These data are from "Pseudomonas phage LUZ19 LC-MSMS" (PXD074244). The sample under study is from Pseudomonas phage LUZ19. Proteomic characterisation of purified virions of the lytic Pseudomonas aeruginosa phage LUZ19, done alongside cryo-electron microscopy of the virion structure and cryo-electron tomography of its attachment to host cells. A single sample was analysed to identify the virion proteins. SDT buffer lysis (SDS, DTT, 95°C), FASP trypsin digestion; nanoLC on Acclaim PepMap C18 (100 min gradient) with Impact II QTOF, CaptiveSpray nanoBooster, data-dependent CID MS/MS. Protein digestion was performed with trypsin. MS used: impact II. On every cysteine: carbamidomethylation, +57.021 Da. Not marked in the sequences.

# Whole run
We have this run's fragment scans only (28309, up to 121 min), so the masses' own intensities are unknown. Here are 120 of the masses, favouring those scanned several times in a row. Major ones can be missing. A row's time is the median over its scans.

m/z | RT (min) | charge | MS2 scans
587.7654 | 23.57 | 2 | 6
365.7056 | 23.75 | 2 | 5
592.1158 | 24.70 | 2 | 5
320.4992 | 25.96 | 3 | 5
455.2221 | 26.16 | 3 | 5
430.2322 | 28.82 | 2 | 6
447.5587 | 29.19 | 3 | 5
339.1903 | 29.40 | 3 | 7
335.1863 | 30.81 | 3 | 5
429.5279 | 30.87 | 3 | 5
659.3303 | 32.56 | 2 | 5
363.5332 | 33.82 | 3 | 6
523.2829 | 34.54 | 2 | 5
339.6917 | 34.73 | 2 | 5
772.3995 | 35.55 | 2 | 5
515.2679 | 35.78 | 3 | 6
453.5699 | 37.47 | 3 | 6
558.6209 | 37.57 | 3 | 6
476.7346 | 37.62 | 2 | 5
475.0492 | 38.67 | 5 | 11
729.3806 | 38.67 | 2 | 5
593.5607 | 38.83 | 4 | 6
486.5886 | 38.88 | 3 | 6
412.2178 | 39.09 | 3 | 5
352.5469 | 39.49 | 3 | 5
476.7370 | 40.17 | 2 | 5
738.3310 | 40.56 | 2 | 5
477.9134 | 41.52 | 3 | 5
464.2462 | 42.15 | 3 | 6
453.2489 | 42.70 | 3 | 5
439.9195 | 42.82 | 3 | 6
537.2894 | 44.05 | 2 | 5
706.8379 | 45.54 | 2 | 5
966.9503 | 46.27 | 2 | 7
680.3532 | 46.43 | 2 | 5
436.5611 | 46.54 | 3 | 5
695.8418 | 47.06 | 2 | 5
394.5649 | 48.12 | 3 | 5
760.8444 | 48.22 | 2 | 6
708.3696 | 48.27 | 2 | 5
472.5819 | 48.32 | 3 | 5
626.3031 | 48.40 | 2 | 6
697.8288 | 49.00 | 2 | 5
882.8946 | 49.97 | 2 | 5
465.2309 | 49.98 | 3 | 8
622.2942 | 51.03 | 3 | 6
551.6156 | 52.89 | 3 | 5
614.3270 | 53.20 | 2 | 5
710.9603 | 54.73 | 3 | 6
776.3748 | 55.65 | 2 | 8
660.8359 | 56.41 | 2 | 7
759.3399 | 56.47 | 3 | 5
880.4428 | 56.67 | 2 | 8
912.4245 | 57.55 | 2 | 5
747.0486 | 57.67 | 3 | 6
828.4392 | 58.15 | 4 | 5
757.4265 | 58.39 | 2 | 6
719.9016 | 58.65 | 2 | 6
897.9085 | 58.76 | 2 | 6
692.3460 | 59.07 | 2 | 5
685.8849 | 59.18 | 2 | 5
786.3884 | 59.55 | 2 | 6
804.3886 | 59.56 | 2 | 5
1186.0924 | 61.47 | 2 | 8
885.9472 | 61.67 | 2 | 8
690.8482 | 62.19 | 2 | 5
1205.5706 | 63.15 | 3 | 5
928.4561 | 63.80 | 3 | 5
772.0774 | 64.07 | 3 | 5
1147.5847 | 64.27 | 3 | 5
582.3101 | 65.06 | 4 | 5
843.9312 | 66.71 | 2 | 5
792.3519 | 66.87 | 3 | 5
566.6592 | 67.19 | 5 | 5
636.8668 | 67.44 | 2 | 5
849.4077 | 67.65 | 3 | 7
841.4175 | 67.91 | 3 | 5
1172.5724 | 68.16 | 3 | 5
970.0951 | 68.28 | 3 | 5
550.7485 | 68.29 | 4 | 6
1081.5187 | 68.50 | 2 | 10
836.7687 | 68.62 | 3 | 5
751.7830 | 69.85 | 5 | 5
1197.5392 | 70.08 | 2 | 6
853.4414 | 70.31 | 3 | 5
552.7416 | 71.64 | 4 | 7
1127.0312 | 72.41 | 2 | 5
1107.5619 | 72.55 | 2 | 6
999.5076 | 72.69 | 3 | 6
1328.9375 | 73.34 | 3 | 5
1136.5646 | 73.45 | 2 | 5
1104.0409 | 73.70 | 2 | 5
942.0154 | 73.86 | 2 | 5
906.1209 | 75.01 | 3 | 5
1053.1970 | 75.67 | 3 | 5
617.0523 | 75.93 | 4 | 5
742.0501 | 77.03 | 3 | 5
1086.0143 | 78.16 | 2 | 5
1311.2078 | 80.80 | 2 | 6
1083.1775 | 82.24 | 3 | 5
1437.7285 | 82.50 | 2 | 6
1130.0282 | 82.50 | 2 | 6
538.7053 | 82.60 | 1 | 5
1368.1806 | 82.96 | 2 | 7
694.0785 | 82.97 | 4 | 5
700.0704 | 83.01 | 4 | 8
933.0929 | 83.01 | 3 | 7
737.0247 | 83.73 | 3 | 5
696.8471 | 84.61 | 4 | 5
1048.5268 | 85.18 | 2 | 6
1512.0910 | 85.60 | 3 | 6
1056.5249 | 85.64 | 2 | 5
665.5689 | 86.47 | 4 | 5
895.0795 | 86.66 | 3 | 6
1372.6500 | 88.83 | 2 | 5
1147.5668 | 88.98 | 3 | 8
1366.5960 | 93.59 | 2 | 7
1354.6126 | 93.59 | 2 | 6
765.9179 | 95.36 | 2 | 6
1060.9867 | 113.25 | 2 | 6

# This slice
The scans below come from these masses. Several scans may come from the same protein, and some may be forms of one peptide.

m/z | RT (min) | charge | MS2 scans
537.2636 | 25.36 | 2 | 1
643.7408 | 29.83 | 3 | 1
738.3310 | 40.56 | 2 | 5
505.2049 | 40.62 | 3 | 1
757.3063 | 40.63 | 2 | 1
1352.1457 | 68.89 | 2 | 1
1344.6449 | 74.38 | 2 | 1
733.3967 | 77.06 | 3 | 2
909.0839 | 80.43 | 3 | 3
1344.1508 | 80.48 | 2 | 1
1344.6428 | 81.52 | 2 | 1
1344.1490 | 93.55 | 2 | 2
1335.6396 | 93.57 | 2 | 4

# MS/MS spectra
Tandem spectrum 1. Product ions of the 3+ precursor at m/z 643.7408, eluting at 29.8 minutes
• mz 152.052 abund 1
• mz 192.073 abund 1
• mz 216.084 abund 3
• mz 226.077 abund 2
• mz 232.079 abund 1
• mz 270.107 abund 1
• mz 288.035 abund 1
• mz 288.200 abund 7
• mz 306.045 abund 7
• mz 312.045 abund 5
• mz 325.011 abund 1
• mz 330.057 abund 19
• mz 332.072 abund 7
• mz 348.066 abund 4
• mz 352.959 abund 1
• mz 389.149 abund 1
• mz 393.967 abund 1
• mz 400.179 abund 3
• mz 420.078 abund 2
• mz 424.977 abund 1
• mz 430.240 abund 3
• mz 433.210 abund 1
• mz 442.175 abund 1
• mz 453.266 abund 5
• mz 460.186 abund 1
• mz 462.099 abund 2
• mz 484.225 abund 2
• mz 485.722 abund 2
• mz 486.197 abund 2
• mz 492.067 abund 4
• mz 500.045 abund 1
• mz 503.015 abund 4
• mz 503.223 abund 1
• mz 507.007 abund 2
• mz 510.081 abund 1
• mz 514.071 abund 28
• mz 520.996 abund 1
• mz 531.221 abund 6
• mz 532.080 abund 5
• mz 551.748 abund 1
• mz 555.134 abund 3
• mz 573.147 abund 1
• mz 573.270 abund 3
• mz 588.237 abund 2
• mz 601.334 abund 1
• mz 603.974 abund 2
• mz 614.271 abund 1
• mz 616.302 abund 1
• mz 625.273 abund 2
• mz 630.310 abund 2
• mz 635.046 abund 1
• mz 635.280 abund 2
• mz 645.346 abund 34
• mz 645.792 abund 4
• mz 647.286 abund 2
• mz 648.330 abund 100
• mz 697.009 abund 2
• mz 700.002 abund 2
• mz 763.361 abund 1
Explained peaks: nothing assigned
Putative peptide: unassigned

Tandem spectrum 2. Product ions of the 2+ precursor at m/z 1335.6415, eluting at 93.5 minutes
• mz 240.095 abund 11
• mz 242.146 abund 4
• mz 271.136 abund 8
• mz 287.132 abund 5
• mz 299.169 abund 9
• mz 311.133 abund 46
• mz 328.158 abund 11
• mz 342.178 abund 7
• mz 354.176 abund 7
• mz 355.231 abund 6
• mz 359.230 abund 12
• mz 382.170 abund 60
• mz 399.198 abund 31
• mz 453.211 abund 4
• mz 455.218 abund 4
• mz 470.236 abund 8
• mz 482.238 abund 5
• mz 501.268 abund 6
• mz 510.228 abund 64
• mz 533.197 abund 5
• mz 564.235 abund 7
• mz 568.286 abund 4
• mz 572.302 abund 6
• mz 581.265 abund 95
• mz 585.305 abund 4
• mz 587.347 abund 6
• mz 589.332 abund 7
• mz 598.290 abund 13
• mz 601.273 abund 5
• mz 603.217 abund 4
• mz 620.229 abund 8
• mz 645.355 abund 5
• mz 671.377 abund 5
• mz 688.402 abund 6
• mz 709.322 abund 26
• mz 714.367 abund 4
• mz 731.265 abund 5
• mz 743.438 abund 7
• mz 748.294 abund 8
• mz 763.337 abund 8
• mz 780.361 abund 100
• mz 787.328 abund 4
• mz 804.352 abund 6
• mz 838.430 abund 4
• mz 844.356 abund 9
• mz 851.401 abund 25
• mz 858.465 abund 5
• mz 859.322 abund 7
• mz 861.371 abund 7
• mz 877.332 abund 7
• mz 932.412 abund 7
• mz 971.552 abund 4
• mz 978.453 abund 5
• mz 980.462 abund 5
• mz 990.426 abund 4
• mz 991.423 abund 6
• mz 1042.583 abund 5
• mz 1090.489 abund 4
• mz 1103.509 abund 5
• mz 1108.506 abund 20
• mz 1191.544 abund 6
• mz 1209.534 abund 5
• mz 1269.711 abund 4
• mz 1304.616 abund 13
Explained peaks: 240.10 b(2); 271.14 QAA internal; 287.13 TNA internal; 299.17 NAL internal; 311.13 b(3); 328.16 QAQ internal; 342.18 AAQA internal; 354.18 a(4); 359.23 y(4); 382.17 b(4); 399.20 QAAQ internal; 510.23 b(5); 564.24 b(6)-17; 581.27 b(6); 645.36 y(7); 709.32 b(7); 763.34 b(8)-17; 780.36 b(8); 851.40 b(9); 978.45 y(10); 1090.49 b(11)-18; 1108.51 b(11); 1191.54 b(12)-18; 1209.53 b(12); 1304.62 b(13)-18
Putative peptide: [-17.0265]-QQAAQAQAAQETLLEGASDMTNALAGV (prob. 0.99)
Protein: Head-tail connector protein (gp30, A9J7B4)

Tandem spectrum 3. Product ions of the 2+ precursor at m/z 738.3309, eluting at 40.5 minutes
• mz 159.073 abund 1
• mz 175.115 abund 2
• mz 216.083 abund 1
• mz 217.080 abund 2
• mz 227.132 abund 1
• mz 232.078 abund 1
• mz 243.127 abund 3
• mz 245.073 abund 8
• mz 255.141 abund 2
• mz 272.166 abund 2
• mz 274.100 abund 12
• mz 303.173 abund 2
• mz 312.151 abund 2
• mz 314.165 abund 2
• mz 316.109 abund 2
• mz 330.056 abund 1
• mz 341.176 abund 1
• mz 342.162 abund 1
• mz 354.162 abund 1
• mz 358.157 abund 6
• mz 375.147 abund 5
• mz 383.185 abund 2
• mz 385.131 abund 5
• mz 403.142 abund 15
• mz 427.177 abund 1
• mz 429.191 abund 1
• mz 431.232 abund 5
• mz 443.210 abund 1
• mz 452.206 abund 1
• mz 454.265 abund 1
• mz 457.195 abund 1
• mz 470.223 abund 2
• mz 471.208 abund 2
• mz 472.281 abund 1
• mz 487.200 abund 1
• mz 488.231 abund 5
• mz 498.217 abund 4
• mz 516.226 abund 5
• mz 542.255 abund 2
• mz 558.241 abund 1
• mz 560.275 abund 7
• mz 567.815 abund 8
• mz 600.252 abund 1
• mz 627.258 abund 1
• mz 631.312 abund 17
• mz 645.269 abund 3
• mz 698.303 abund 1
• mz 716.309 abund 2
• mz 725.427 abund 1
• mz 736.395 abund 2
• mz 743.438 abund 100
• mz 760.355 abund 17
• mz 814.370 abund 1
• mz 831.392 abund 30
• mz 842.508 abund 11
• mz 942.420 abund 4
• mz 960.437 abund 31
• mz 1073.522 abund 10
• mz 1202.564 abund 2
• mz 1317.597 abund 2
Explained peaks: 159.07 b(2); 175.12 y(1); 217.08 DE-28 internal; 245.07 DE internal; 274.10 b(3); 303.17 y(2); 316.11 ADE internal; 358.16 DEL internal; 375.15 a(4); 385.13 b(4)-18; 403.14 b(4); 431.23 y(3); 443.21 ELEA internal; 487.20 DELE internal; 488.23 a(5); 498.22 b(5)-18; 516.23 b(5); 542.26 y(4)-18; 560.28 y(4); 627.26 b(6)-18; 631.31 y(5); 645.27 b(6); 698.30 b(7)-18; 716.31 b(7); 760.36 y(6); 814.37 y(7)-17; 831.39 y(7); 942.42 y(8)-18; 960.44 y(8); 1073.52 y(9); 1202.56 y(10); 1317.60 y(11)
Putative peptide: SADELEAEAEQQR (prob. 0.99)
Protein: Head-tail connector protein (gp30, A9J7B4)

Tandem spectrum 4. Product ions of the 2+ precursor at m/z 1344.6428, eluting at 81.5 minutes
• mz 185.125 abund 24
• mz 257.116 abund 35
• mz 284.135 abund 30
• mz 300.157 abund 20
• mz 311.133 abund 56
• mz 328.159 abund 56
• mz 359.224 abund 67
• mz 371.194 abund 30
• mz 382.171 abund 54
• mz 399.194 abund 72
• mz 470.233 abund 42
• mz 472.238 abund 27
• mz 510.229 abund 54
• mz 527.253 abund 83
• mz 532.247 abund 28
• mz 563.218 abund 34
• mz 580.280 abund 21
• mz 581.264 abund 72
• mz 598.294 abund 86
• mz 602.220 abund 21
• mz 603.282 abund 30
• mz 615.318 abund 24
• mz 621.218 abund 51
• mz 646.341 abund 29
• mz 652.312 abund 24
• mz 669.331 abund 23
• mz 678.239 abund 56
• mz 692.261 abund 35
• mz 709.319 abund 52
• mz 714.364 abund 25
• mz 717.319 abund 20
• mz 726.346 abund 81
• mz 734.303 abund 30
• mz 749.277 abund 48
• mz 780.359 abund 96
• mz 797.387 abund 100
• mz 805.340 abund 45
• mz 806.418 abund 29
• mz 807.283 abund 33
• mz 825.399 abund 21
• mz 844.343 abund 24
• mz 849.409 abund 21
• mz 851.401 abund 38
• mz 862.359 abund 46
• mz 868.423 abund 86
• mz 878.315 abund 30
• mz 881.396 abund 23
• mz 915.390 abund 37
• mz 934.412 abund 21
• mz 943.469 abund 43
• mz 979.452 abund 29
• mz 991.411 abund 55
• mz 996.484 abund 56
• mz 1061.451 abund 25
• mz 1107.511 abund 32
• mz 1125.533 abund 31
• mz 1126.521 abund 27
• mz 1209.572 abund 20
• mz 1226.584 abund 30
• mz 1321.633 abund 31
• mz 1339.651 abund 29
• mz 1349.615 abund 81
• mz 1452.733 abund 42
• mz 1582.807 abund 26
Explained peaks: 311.13 b(3)-17; 328.16 b(3); 359.22 y(4); 382.17 b(4)-17; 399.19 b(4); 472.24 QETL internal; 510.23 b(5)-17; 527.25 b(5); 580.28 b(6)-18; 581.26 b(6)-17; 598.29 b(6); 646.34 y(7); 709.32 b(7)-17; 726.35 b(7); 780.36 b(8)-17; 797.39 b(8); 851.40 b(9)-17; 868.42 b(9); 979.45 y(10); 996.48 b(10); 1107.51 y(12); 1125.53 b(11); 1209.57 b(12)-17; 1226.58 b(12); 1321.63 b(13)-18; 1339.65 b(13); 1349.62 y(14); 1452.73 b(14)
Putative peptide: QQAAQAQAAQETLLEGASDMTN[+0.9840]ALAGV (prob. 0.65); alternatively QQAAQAQAAQETLLEGASDMTNALAGV at M+1 (prob. 0.30)
Protein: Head-tail connector protein (gp30, A9J7B4)

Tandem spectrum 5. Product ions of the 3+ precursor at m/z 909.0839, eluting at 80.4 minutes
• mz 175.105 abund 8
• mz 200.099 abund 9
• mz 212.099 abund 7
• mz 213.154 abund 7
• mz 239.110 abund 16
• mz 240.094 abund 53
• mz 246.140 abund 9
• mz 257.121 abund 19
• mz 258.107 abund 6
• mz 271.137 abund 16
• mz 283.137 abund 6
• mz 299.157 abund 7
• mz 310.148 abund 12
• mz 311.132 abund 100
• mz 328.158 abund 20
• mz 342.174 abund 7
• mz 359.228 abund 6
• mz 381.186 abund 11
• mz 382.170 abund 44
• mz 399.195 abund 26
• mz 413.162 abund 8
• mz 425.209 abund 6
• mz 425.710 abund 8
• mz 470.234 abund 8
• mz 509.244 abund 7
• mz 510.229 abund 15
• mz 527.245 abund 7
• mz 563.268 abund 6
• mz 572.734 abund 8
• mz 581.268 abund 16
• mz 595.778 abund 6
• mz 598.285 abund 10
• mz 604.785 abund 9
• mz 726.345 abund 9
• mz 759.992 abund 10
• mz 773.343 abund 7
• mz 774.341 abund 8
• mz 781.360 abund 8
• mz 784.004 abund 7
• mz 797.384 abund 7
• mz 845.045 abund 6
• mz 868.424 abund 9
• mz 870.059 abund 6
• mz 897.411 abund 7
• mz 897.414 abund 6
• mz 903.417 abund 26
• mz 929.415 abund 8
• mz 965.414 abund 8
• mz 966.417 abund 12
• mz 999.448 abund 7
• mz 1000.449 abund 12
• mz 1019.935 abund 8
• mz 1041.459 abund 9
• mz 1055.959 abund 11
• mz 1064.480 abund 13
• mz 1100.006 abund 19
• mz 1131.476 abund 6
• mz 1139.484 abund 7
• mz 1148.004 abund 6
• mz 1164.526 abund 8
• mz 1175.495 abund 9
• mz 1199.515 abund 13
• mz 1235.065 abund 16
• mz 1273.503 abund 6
Explained peaks: 175.11 y(2); 239.11 b(2)-18; 240.09 b(2)-17; 246.14 y(3); 257.12 b(2); 258.11 QE internal; 271.14 QAA internal; 310.15 b(3)-18; 311.13 b(3)-17; 328.16 b(3); 342.17 AAQA internal; 359.23 y(4); 381.19 b(4)-18; 382.17 b(4)-17; 399.20 b(4); 509.24 b(5)-18; 510.23 b(5)-17; 527.25 b(5); 581.27 b(6)-17; 598.29 b(6); 726.35 b(7); 797.38 b(8); 868.42 b(9); 903.42 prec-17^3; 1273.50 y(13)
Putative peptide: QQAAQAQAAQETLLEGASDMTNALAGV + a potassium ion in place of a proton (+37.956 Da) (site open) (prob. 0.40); alternatively anything else (prob. 0.60)
Protein: Head-tail connector protein (gp30, A9J7B4), if the peptide is right

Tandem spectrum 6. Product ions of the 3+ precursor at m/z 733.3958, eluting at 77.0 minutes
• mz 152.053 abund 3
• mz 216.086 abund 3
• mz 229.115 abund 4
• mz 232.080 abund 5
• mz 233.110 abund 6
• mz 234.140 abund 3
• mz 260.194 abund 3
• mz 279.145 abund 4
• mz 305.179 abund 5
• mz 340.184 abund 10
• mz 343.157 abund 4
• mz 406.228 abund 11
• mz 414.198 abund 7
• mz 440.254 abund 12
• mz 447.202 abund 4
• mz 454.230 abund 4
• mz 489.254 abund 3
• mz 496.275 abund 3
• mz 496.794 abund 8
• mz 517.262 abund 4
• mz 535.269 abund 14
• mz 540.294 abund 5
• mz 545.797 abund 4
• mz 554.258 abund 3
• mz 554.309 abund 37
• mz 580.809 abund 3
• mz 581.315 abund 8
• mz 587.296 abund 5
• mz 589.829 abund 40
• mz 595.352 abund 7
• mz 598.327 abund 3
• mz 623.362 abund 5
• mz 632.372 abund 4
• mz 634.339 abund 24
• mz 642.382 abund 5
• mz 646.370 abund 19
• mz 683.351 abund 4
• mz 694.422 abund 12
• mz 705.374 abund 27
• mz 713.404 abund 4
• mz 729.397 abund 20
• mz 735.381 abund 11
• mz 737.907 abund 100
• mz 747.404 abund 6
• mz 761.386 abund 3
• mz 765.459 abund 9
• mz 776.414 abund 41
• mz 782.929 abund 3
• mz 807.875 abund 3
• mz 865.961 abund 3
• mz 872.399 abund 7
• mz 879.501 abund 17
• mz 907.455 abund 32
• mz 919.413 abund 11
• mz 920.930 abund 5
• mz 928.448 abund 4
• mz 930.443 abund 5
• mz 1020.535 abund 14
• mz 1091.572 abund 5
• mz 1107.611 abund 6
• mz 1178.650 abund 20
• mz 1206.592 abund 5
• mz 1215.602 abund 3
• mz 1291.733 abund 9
Explained peaks: nothing assigned
Putative peptide: unidentified

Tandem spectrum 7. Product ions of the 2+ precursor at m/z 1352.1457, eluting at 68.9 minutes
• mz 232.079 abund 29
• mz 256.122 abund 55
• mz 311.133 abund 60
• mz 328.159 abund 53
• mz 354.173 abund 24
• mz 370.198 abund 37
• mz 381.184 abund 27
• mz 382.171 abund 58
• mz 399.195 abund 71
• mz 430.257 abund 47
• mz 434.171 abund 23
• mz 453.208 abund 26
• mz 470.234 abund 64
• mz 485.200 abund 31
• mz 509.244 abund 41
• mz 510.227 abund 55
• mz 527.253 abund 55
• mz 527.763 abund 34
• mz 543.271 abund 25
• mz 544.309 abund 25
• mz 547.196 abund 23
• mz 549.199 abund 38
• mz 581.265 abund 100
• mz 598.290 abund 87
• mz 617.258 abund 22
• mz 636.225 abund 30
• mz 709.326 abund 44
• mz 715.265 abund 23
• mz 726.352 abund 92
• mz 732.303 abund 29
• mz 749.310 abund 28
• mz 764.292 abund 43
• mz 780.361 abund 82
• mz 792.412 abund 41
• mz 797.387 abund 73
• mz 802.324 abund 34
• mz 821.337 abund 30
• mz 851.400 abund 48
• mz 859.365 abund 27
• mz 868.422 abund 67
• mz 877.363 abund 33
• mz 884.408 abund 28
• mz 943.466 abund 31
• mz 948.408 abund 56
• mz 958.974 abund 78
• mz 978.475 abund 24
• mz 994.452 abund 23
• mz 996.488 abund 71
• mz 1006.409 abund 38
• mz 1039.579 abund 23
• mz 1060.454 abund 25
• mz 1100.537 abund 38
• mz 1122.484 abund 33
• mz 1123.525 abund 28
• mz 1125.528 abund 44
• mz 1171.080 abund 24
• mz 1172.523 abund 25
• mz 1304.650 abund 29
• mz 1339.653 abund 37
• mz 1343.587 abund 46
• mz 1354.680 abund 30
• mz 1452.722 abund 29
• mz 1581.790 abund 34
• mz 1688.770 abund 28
Explained peaks: 311.13 b(3)-17; 328.16 b(3); 381.18 b(4)-18; 382.17 b(4)-17; 399.20 b(4); 430.26 y(5); 434.17 M[+15.9949]TNA internal; 509.24 b(5)-18; 510.23 b(5)-17; 527.25 b(5); 544.31 y(6); 581.27 b(6)-17; 598.29 b(6); 709.33 b(7)-17; 726.35 b(7); 780.36 b(8)-17; 797.39 b(8); 851.40 b(9)-17; 868.42 b(9); 978.48 b(10)-18; 994.45 y(10); 996.49 b(10); 1122.48 y(12); 1125.53 b(11); 1339.65 b(13); 1452.72 b(14); 1581.79 b(15)
Putative peptide: QQAAQAQAAQETLLEGASDM[+15.9949]TNALAGV (prob. 0.99)
Protein: Head-tail connector protein (gp30, A9J7B4)

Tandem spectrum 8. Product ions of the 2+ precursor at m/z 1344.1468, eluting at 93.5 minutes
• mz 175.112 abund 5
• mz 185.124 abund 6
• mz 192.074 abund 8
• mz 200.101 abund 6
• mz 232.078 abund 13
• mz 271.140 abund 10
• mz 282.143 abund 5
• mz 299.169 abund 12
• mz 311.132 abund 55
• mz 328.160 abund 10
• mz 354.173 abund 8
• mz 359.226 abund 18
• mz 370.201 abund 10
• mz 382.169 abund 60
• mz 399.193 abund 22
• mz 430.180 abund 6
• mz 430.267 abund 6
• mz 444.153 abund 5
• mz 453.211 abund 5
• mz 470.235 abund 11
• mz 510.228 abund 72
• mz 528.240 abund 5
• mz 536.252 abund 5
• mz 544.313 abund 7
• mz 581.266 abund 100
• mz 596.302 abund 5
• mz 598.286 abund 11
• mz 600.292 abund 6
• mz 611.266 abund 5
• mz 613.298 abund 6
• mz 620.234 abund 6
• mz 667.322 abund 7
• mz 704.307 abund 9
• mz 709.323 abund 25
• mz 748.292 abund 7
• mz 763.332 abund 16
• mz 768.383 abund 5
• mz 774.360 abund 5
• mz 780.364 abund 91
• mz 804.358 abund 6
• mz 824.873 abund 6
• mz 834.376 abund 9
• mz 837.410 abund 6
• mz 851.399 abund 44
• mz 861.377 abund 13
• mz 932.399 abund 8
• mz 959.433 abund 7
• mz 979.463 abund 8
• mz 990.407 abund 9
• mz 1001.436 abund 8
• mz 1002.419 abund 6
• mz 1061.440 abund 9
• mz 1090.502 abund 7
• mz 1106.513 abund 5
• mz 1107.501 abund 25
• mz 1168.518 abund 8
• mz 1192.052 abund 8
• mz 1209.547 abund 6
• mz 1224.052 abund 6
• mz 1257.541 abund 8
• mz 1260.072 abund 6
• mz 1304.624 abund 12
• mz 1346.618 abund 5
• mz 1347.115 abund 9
Relative to scan 7, the neutral mass is about 16.00 Da lighter. Shared peaks include scan 7's b(3), b(4), b(6), y(5) and y(6).
Explained peaks: 200.10 QA internal; 271.14 QAA internal; 299.17 NAL internal; 311.13 b(3)-17; 328.16 b(3); 359.23 y(4); 382.17 b(4)-17; 399.19 b(4); 430.27 y(5); 510.23 b(5)-17; 544.31 y(6); 581.27 b(6)-17; 598.29 b(6); 709.32 b(7)-17; 780.36 b(8)-17; 851.40 b(9)-17; 979.46 b(10)-17; 1106.51 y(12); 1107.50 b(11)-18; 1209.55 b(12)-17
Putative peptide: QQAAQAQAAQETLLEGASDMTNALAGV (prob. 0.90)
Protein: Head-tail connector protein (gp30, A9J7B4)

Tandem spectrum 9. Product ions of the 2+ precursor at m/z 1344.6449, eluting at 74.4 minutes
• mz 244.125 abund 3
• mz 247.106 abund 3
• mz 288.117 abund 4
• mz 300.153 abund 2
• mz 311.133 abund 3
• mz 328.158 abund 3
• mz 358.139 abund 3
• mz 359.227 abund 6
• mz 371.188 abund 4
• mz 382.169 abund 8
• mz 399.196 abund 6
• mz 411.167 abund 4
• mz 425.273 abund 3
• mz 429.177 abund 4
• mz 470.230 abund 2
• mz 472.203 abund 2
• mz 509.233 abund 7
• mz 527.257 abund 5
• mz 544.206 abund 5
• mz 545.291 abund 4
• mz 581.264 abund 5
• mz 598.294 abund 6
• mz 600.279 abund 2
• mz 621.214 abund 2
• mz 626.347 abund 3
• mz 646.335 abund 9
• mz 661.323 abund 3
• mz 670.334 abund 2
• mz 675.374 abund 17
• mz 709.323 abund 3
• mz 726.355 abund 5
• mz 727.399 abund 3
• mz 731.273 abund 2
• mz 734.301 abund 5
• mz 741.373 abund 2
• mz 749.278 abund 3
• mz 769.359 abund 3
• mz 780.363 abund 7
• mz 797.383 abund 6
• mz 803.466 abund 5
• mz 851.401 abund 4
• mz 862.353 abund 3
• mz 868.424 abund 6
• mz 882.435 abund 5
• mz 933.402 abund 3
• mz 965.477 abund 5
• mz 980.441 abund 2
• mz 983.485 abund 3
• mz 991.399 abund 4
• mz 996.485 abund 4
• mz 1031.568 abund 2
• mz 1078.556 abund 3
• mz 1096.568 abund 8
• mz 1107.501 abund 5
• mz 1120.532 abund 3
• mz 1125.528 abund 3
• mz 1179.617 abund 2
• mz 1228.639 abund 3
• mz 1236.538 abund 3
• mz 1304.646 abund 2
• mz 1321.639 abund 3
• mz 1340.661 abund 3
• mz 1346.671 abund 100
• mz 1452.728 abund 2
Against scan 8, the neutral mass is about 1.00 Da heavier. The peaks in common include that scan's b(3), b(4), b(6) and y(4). Shifted by that mass: that scan's y(12) to 1107.50.
Explained peaks: 288.12 TN[+0.9840]A internal; 300.15 LEG internal; 311.13 b(3)-17; 328.16 b(3); 359.23 y(4); 371.19 LEGA internal; 382.17 b(4)-17; 399.20 b(4); 527.26 b(5); 545.29 y(6); 581.26 b(6)-17; 598.29 b(6); 646.34 y(7); 709.32 b(7)-17; 726.36 b(7); 780.36 b(8)-17; 797.38 b(8); 851.40 b(9)-17; 868.42 b(9); 996.49 b(10); 1107.50 y(12); 1125.53 b(11); 1236.54 y(13); 1321.64 b(13)-18; 1452.73 b(14)
Putative peptide: QQAAQAQAAQETLLEGASDMTN[+0.9840]ALAGV (prob. 0.95)
Protein: Head-tail connector protein (gp30, A9J7B4)

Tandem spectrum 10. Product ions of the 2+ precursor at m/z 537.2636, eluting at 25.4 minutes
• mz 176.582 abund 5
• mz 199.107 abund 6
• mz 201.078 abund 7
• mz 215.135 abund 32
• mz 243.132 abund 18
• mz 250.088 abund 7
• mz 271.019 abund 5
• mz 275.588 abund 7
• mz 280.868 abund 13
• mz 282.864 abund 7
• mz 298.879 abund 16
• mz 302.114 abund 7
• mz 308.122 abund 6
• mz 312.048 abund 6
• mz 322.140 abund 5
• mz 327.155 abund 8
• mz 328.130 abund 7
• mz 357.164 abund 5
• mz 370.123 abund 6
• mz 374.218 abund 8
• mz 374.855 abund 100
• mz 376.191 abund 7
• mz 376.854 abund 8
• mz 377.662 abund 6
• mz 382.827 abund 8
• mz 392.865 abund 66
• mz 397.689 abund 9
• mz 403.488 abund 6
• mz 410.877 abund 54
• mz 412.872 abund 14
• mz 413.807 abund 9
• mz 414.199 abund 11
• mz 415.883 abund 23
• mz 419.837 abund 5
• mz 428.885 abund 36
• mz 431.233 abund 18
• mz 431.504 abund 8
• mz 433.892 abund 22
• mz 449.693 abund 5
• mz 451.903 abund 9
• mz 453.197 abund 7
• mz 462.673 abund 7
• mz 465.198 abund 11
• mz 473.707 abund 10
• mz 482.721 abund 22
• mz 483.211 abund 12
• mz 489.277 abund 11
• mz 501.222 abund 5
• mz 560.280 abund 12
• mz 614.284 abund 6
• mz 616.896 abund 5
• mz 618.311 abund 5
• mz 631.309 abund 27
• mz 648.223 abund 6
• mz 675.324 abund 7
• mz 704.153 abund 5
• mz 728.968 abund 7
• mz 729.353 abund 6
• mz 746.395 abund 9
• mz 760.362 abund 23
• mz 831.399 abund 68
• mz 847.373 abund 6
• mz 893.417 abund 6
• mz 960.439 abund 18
Compared with scan 3, this peptide measures about 402.13 Da lighter. Shared peaks include scan 3's y(3), y(4), y(5), y(6), y(7) and y(8). Moved by the same mass: scan 3's b(6) to 243.13 (b(2) here).
Explained peaks: 243.13 b(2); 431.23 y(3); 560.28 y(4); 614.28 y(5)-17; 631.31 y(5); 760.36 y(6); 831.40 y(7); 960.44 y(8)
Putative peptide: LEAEAEQQR (prob. 0.99)
Protein: Head-tail connector protein (gp30, A9J7B4)

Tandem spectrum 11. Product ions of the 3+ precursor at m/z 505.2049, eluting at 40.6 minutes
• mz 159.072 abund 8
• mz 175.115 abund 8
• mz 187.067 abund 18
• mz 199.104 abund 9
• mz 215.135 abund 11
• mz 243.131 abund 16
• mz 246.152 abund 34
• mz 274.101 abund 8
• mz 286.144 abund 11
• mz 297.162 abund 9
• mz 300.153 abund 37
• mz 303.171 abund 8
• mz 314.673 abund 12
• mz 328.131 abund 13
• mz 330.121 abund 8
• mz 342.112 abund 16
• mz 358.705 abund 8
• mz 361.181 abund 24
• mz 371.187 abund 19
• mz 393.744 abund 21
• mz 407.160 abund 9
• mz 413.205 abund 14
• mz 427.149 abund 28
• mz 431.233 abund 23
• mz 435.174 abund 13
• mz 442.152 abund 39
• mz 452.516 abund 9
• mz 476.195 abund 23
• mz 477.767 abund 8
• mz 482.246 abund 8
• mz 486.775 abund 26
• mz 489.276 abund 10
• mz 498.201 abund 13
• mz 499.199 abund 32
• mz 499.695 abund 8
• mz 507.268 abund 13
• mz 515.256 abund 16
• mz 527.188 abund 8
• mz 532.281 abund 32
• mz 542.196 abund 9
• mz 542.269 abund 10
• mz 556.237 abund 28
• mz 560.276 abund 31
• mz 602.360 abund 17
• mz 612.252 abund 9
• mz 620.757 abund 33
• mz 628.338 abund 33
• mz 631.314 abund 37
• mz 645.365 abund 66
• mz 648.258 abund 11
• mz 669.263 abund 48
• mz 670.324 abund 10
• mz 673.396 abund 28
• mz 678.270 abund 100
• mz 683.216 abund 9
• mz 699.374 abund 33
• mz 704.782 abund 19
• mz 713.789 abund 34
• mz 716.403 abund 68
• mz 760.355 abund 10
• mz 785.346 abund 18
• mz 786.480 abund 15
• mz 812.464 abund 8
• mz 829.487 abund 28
Relative to scan 3, the neutral mass is about 37.95 Da heavier. Recurring here: that scan's b(3), y(3), y(4), y(5) and y(6). Moved by the same mass: scan 3's b(6) to 683.22.
Explained peaks: 274.10 b(3); 431.23 y(3); 452.52 y(11)^3; 476.20 y(12)^3; 499.20 prec-18^3; 499.70 y(8)^2; 542.27 y(4)-18; 556.24 y(9)^2; 560.28 y(4); 620.76 y(10)^2; 631.31 y(5); 669.26 y(11)-18^2; 678.27 y(11)^2; 683.22 b(6); 704.78 y(12)-18^2; 713.79 y(12)^2; 760.36 y(6)
Putative peptide: SADELEAEAEQQR plus a calcium ion in place of two protons (+37.947 Da), site not determined (prob. 0.90)
Protein: Head-tail connector protein (gp30, A9J7B4)

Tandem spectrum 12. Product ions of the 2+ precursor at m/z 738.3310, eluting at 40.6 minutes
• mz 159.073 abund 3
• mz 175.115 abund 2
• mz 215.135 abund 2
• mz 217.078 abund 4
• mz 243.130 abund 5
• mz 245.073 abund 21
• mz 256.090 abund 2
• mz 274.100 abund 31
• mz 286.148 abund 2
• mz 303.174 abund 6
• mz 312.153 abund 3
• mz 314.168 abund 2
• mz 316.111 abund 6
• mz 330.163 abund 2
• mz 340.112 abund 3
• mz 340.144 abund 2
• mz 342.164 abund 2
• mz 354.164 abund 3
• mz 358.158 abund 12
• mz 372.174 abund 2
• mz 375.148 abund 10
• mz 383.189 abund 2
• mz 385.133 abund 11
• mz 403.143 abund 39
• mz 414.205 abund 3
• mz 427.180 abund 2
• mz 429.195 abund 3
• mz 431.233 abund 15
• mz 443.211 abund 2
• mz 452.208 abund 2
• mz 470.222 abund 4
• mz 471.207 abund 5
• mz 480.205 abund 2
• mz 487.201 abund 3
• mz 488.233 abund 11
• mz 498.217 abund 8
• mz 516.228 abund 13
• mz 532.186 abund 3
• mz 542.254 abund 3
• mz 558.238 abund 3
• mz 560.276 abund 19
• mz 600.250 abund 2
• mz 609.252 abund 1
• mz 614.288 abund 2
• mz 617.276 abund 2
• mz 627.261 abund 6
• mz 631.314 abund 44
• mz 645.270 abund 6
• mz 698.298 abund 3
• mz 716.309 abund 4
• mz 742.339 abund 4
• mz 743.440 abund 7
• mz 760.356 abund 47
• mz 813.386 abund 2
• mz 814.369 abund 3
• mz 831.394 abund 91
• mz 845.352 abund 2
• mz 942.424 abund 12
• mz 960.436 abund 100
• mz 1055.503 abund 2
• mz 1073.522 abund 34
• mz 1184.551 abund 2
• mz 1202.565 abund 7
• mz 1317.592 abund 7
The same precursor as scan 3 and at about the same time. The peaks in common include that scan's y(4), y(5), y(6), y(7), y(8), y(9), y(10) and y(11).
Explained peaks: 256.09 b(3)-18; 274.10 b(3); 286.15 y(2)-17; 303.17 y(2); 314.17 LEA internal; 316.11 ADE internal; 358.16 DEL internal; 372.17 y(6)-17^2; 375.15 a(4); 385.13 b(4)-18; 403.14 b(4); 414.21 y(3)-17; 429.20 ADEL internal; 431.23 y(3); 443.21 ELEA internal; 487.20 DELE internal; 488.23 a(5); 498.22 b(5)-18; 516.23 b(5); 560.28 y(4); 614.29 y(5)-17; 617.28 a(6); 627.26 b(6)-18; 631.31 y(5); 645.27 b(6); 698.30 b(7)-18; 716.31 b(7); 742.34 y(6)-18; 760.36 y(6); 813.39 y(7)-18; 814.37 y(7)-17; 831.39 y(7); 845.35 b(8); 942.42 y(8)-18; 960.44 y(8); 1055.50 y(9)-18; 1073.52 y(9); 1184.55 y(10)-18; 1202.57 y(10); 1317.59 y(11)
Putative peptide: SADELEAEAEQQR (prob. 0.99)
Protein: Head-tail connector protein (gp30, A9J7B4)

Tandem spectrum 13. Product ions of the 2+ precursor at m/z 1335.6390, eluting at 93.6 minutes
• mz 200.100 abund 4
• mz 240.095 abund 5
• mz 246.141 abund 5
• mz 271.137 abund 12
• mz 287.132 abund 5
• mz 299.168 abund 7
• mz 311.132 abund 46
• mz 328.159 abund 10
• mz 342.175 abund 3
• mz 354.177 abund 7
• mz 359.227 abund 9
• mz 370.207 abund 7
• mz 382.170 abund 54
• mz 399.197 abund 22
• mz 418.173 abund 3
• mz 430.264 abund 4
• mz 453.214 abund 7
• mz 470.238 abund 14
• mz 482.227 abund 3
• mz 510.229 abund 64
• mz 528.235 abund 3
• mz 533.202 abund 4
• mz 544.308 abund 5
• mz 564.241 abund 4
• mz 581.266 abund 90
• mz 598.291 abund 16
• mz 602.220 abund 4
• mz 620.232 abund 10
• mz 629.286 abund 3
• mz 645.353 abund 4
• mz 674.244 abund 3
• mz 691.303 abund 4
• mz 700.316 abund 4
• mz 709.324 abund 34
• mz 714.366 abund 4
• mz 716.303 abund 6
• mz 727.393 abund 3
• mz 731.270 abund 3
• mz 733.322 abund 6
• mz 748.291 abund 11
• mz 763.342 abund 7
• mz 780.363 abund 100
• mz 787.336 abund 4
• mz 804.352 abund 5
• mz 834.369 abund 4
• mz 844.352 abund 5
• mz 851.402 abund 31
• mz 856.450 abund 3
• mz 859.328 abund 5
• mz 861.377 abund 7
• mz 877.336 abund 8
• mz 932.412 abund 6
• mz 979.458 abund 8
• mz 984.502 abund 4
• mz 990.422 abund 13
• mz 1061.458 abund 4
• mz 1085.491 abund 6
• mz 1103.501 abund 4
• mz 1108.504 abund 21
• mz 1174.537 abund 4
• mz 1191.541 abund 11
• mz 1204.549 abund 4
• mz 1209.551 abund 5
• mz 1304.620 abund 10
Same precursor as scan 2 and at about the same time. The peaks in common include that scan's b(6), b(7), b(8), b(9), b(11), b(12), y(4) and y(7).
Explained peaks: 240.10 b(2); 246.14 y(3); 271.14 QAA internal; 287.13 TNA internal; 311.13 b(3); 328.16 QAQ internal; 342.18 AAQA internal; 354.18 a(4); 359.23 y(4); 370.21 NALA internal; 382.17 b(4); 399.20 QAAQ internal; 418.17 MTNA internal; 430.26 y(5); 510.23 b(5); 544.31 y(6); 564.24 b(6)-17; 581.27 b(6); 645.35 y(7); 691.30 b(7)-18; 709.32 b(7); 763.34 b(8)-17; 780.36 b(8); 834.37 b(9)-17; 851.40 b(9); 979.46 b(10); 1108.50 b(11); 1191.54 b(12)-18; 1209.55 b(12); 1304.62 b(13)-18
Putative peptide: [-17.0265]-QQAAQAQAAQETLLEGASDMTNALAGV (prob. 0.99)
Protein: Head-tail connector protein (gp30, A9J7B4)

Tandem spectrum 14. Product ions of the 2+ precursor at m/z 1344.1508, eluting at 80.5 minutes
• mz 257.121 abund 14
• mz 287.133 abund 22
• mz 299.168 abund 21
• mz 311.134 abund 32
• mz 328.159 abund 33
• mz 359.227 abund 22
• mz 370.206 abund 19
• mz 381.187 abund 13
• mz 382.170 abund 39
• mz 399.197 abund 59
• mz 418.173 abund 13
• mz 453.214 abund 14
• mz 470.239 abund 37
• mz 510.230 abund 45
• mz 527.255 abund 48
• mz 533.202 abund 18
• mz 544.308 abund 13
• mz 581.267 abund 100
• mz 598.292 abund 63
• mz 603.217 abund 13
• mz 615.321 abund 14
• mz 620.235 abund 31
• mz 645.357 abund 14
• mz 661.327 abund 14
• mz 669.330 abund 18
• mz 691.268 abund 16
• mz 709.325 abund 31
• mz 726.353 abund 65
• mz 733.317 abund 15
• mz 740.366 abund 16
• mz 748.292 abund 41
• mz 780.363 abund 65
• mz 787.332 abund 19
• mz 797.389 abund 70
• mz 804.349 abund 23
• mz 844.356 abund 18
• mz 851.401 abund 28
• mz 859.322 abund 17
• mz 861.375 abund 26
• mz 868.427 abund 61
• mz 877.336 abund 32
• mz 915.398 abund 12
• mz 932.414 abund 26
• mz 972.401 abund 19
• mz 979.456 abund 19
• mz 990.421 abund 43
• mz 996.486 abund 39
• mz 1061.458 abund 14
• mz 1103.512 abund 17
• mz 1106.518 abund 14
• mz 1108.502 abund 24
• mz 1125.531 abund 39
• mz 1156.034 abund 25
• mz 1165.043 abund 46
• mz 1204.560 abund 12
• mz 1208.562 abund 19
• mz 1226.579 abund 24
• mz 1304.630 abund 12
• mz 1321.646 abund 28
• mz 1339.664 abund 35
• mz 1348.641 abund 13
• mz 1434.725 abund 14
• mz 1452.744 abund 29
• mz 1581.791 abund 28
The same precursor as scan 8, but 13 min earlier. The peaks in common include scan 8's b(3), b(4), b(6), y(4), y(6) and y(12).
Explained peaks: 257.12 b(2); 287.13 TNA internal; 311.13 b(3)-17; 328.16 b(3); 359.23 y(4); 370.21 NALA internal; 381.19 b(4)-18; 382.17 b(4)-17; 399.20 b(4); 418.17 MTNA internal; 510.23 b(5)-17; 527.26 b(5); 544.31 y(6); 581.27 b(6)-17; 598.29 b(6); 645.36 y(7); 709.33 b(7)-17; 726.35 b(7); 780.36 b(8)-17; 797.39 b(8); 851.40 b(9)-17; 868.43 b(9); 979.46 b(10)-17; 996.49 b(10); 1106.52 y(12); 1108.50 b(11)-17; 1125.53 b(11); 1208.56 b(12)-18; 1226.58 b(12); 1321.65 b(13)-18; 1339.66 b(13); 1348.64 y(14); 1434.73 b(14)-18; 1452.74 b(14); 1581.79 b(15)
Putative peptide: QQAAQAQAAQETLLEGASDMTNALAGV (prob. 0.99)
Protein: Head-tail connector protein (gp30, A9J7B4)

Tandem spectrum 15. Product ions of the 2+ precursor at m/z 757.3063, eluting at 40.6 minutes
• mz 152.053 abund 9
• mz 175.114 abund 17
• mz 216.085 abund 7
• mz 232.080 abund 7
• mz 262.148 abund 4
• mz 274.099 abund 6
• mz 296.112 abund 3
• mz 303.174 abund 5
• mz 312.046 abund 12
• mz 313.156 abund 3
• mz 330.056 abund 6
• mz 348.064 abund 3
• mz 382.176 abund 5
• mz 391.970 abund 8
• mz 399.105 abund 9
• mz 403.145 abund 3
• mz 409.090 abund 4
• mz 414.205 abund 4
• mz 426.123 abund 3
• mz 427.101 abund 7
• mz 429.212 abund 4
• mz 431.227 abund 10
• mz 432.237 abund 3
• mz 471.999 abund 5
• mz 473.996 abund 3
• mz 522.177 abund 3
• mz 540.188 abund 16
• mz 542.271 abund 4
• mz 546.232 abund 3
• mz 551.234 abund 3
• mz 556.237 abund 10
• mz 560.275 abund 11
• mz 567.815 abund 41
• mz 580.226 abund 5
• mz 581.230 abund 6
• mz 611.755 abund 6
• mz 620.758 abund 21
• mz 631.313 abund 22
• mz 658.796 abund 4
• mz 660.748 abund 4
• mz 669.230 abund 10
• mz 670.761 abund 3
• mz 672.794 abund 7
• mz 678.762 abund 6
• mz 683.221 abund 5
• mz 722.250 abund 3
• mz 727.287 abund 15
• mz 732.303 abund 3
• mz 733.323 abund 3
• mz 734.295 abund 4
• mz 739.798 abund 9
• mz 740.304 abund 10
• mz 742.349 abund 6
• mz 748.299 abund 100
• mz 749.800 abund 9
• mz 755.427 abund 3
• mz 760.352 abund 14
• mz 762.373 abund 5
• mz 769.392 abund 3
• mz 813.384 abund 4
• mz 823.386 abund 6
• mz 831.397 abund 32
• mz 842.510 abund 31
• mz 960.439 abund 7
Explained peaks: nothing assigned
Putative peptide: no reliable match

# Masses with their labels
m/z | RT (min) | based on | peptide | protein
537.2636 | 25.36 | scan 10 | LEAEAEQQR | gp30
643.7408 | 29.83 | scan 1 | unknown | -
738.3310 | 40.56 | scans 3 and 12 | SADELEAEAEQQR | gp30
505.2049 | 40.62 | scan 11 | SADELEAEAEQQR plus a calcium ion in place of two protons (+37.947 Da), site not determined | gp30
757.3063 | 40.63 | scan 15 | unknown | -
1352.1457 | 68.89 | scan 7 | QQAAQAQAAQETLLEGASDM[+15.9949]TNALAGV | gp30
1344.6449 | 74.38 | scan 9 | QQAAQAQAAQETLLEGASDMTN[+0.9840]ALAGV | gp30
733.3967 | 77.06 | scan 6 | unknown | -
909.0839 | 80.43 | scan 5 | QQAAQAQAAQETLLEGASDMTNALAGV + a potassium ion in place of a proton (+37.956 Da) (site open) (only a guess) | gp30, if the peptide is right
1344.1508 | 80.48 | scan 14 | QQAAQAQAAQETLLEGASDMTNALAGV | gp30
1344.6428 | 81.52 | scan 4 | QQAAQAQAAQETLLEGASDMTN[+0.9840]ALAGV (uncertain) | gp30
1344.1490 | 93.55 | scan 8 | QQAAQAQAAQETLLEGASDMTNALAGV | gp30
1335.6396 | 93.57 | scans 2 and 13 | [-17.0265]-QQAAQAQAAQETLLEGASDMTNALAGV | gp30

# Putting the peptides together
- Scans 2, 3, 4, 7, 8, 9, 10, 11, 12, 13 and 14: 3 peptides of Head-tail connector protein (gp30, A9J7B4). These scans cover residues 471-510 of its 510 residues. Scan 5 may belong here too.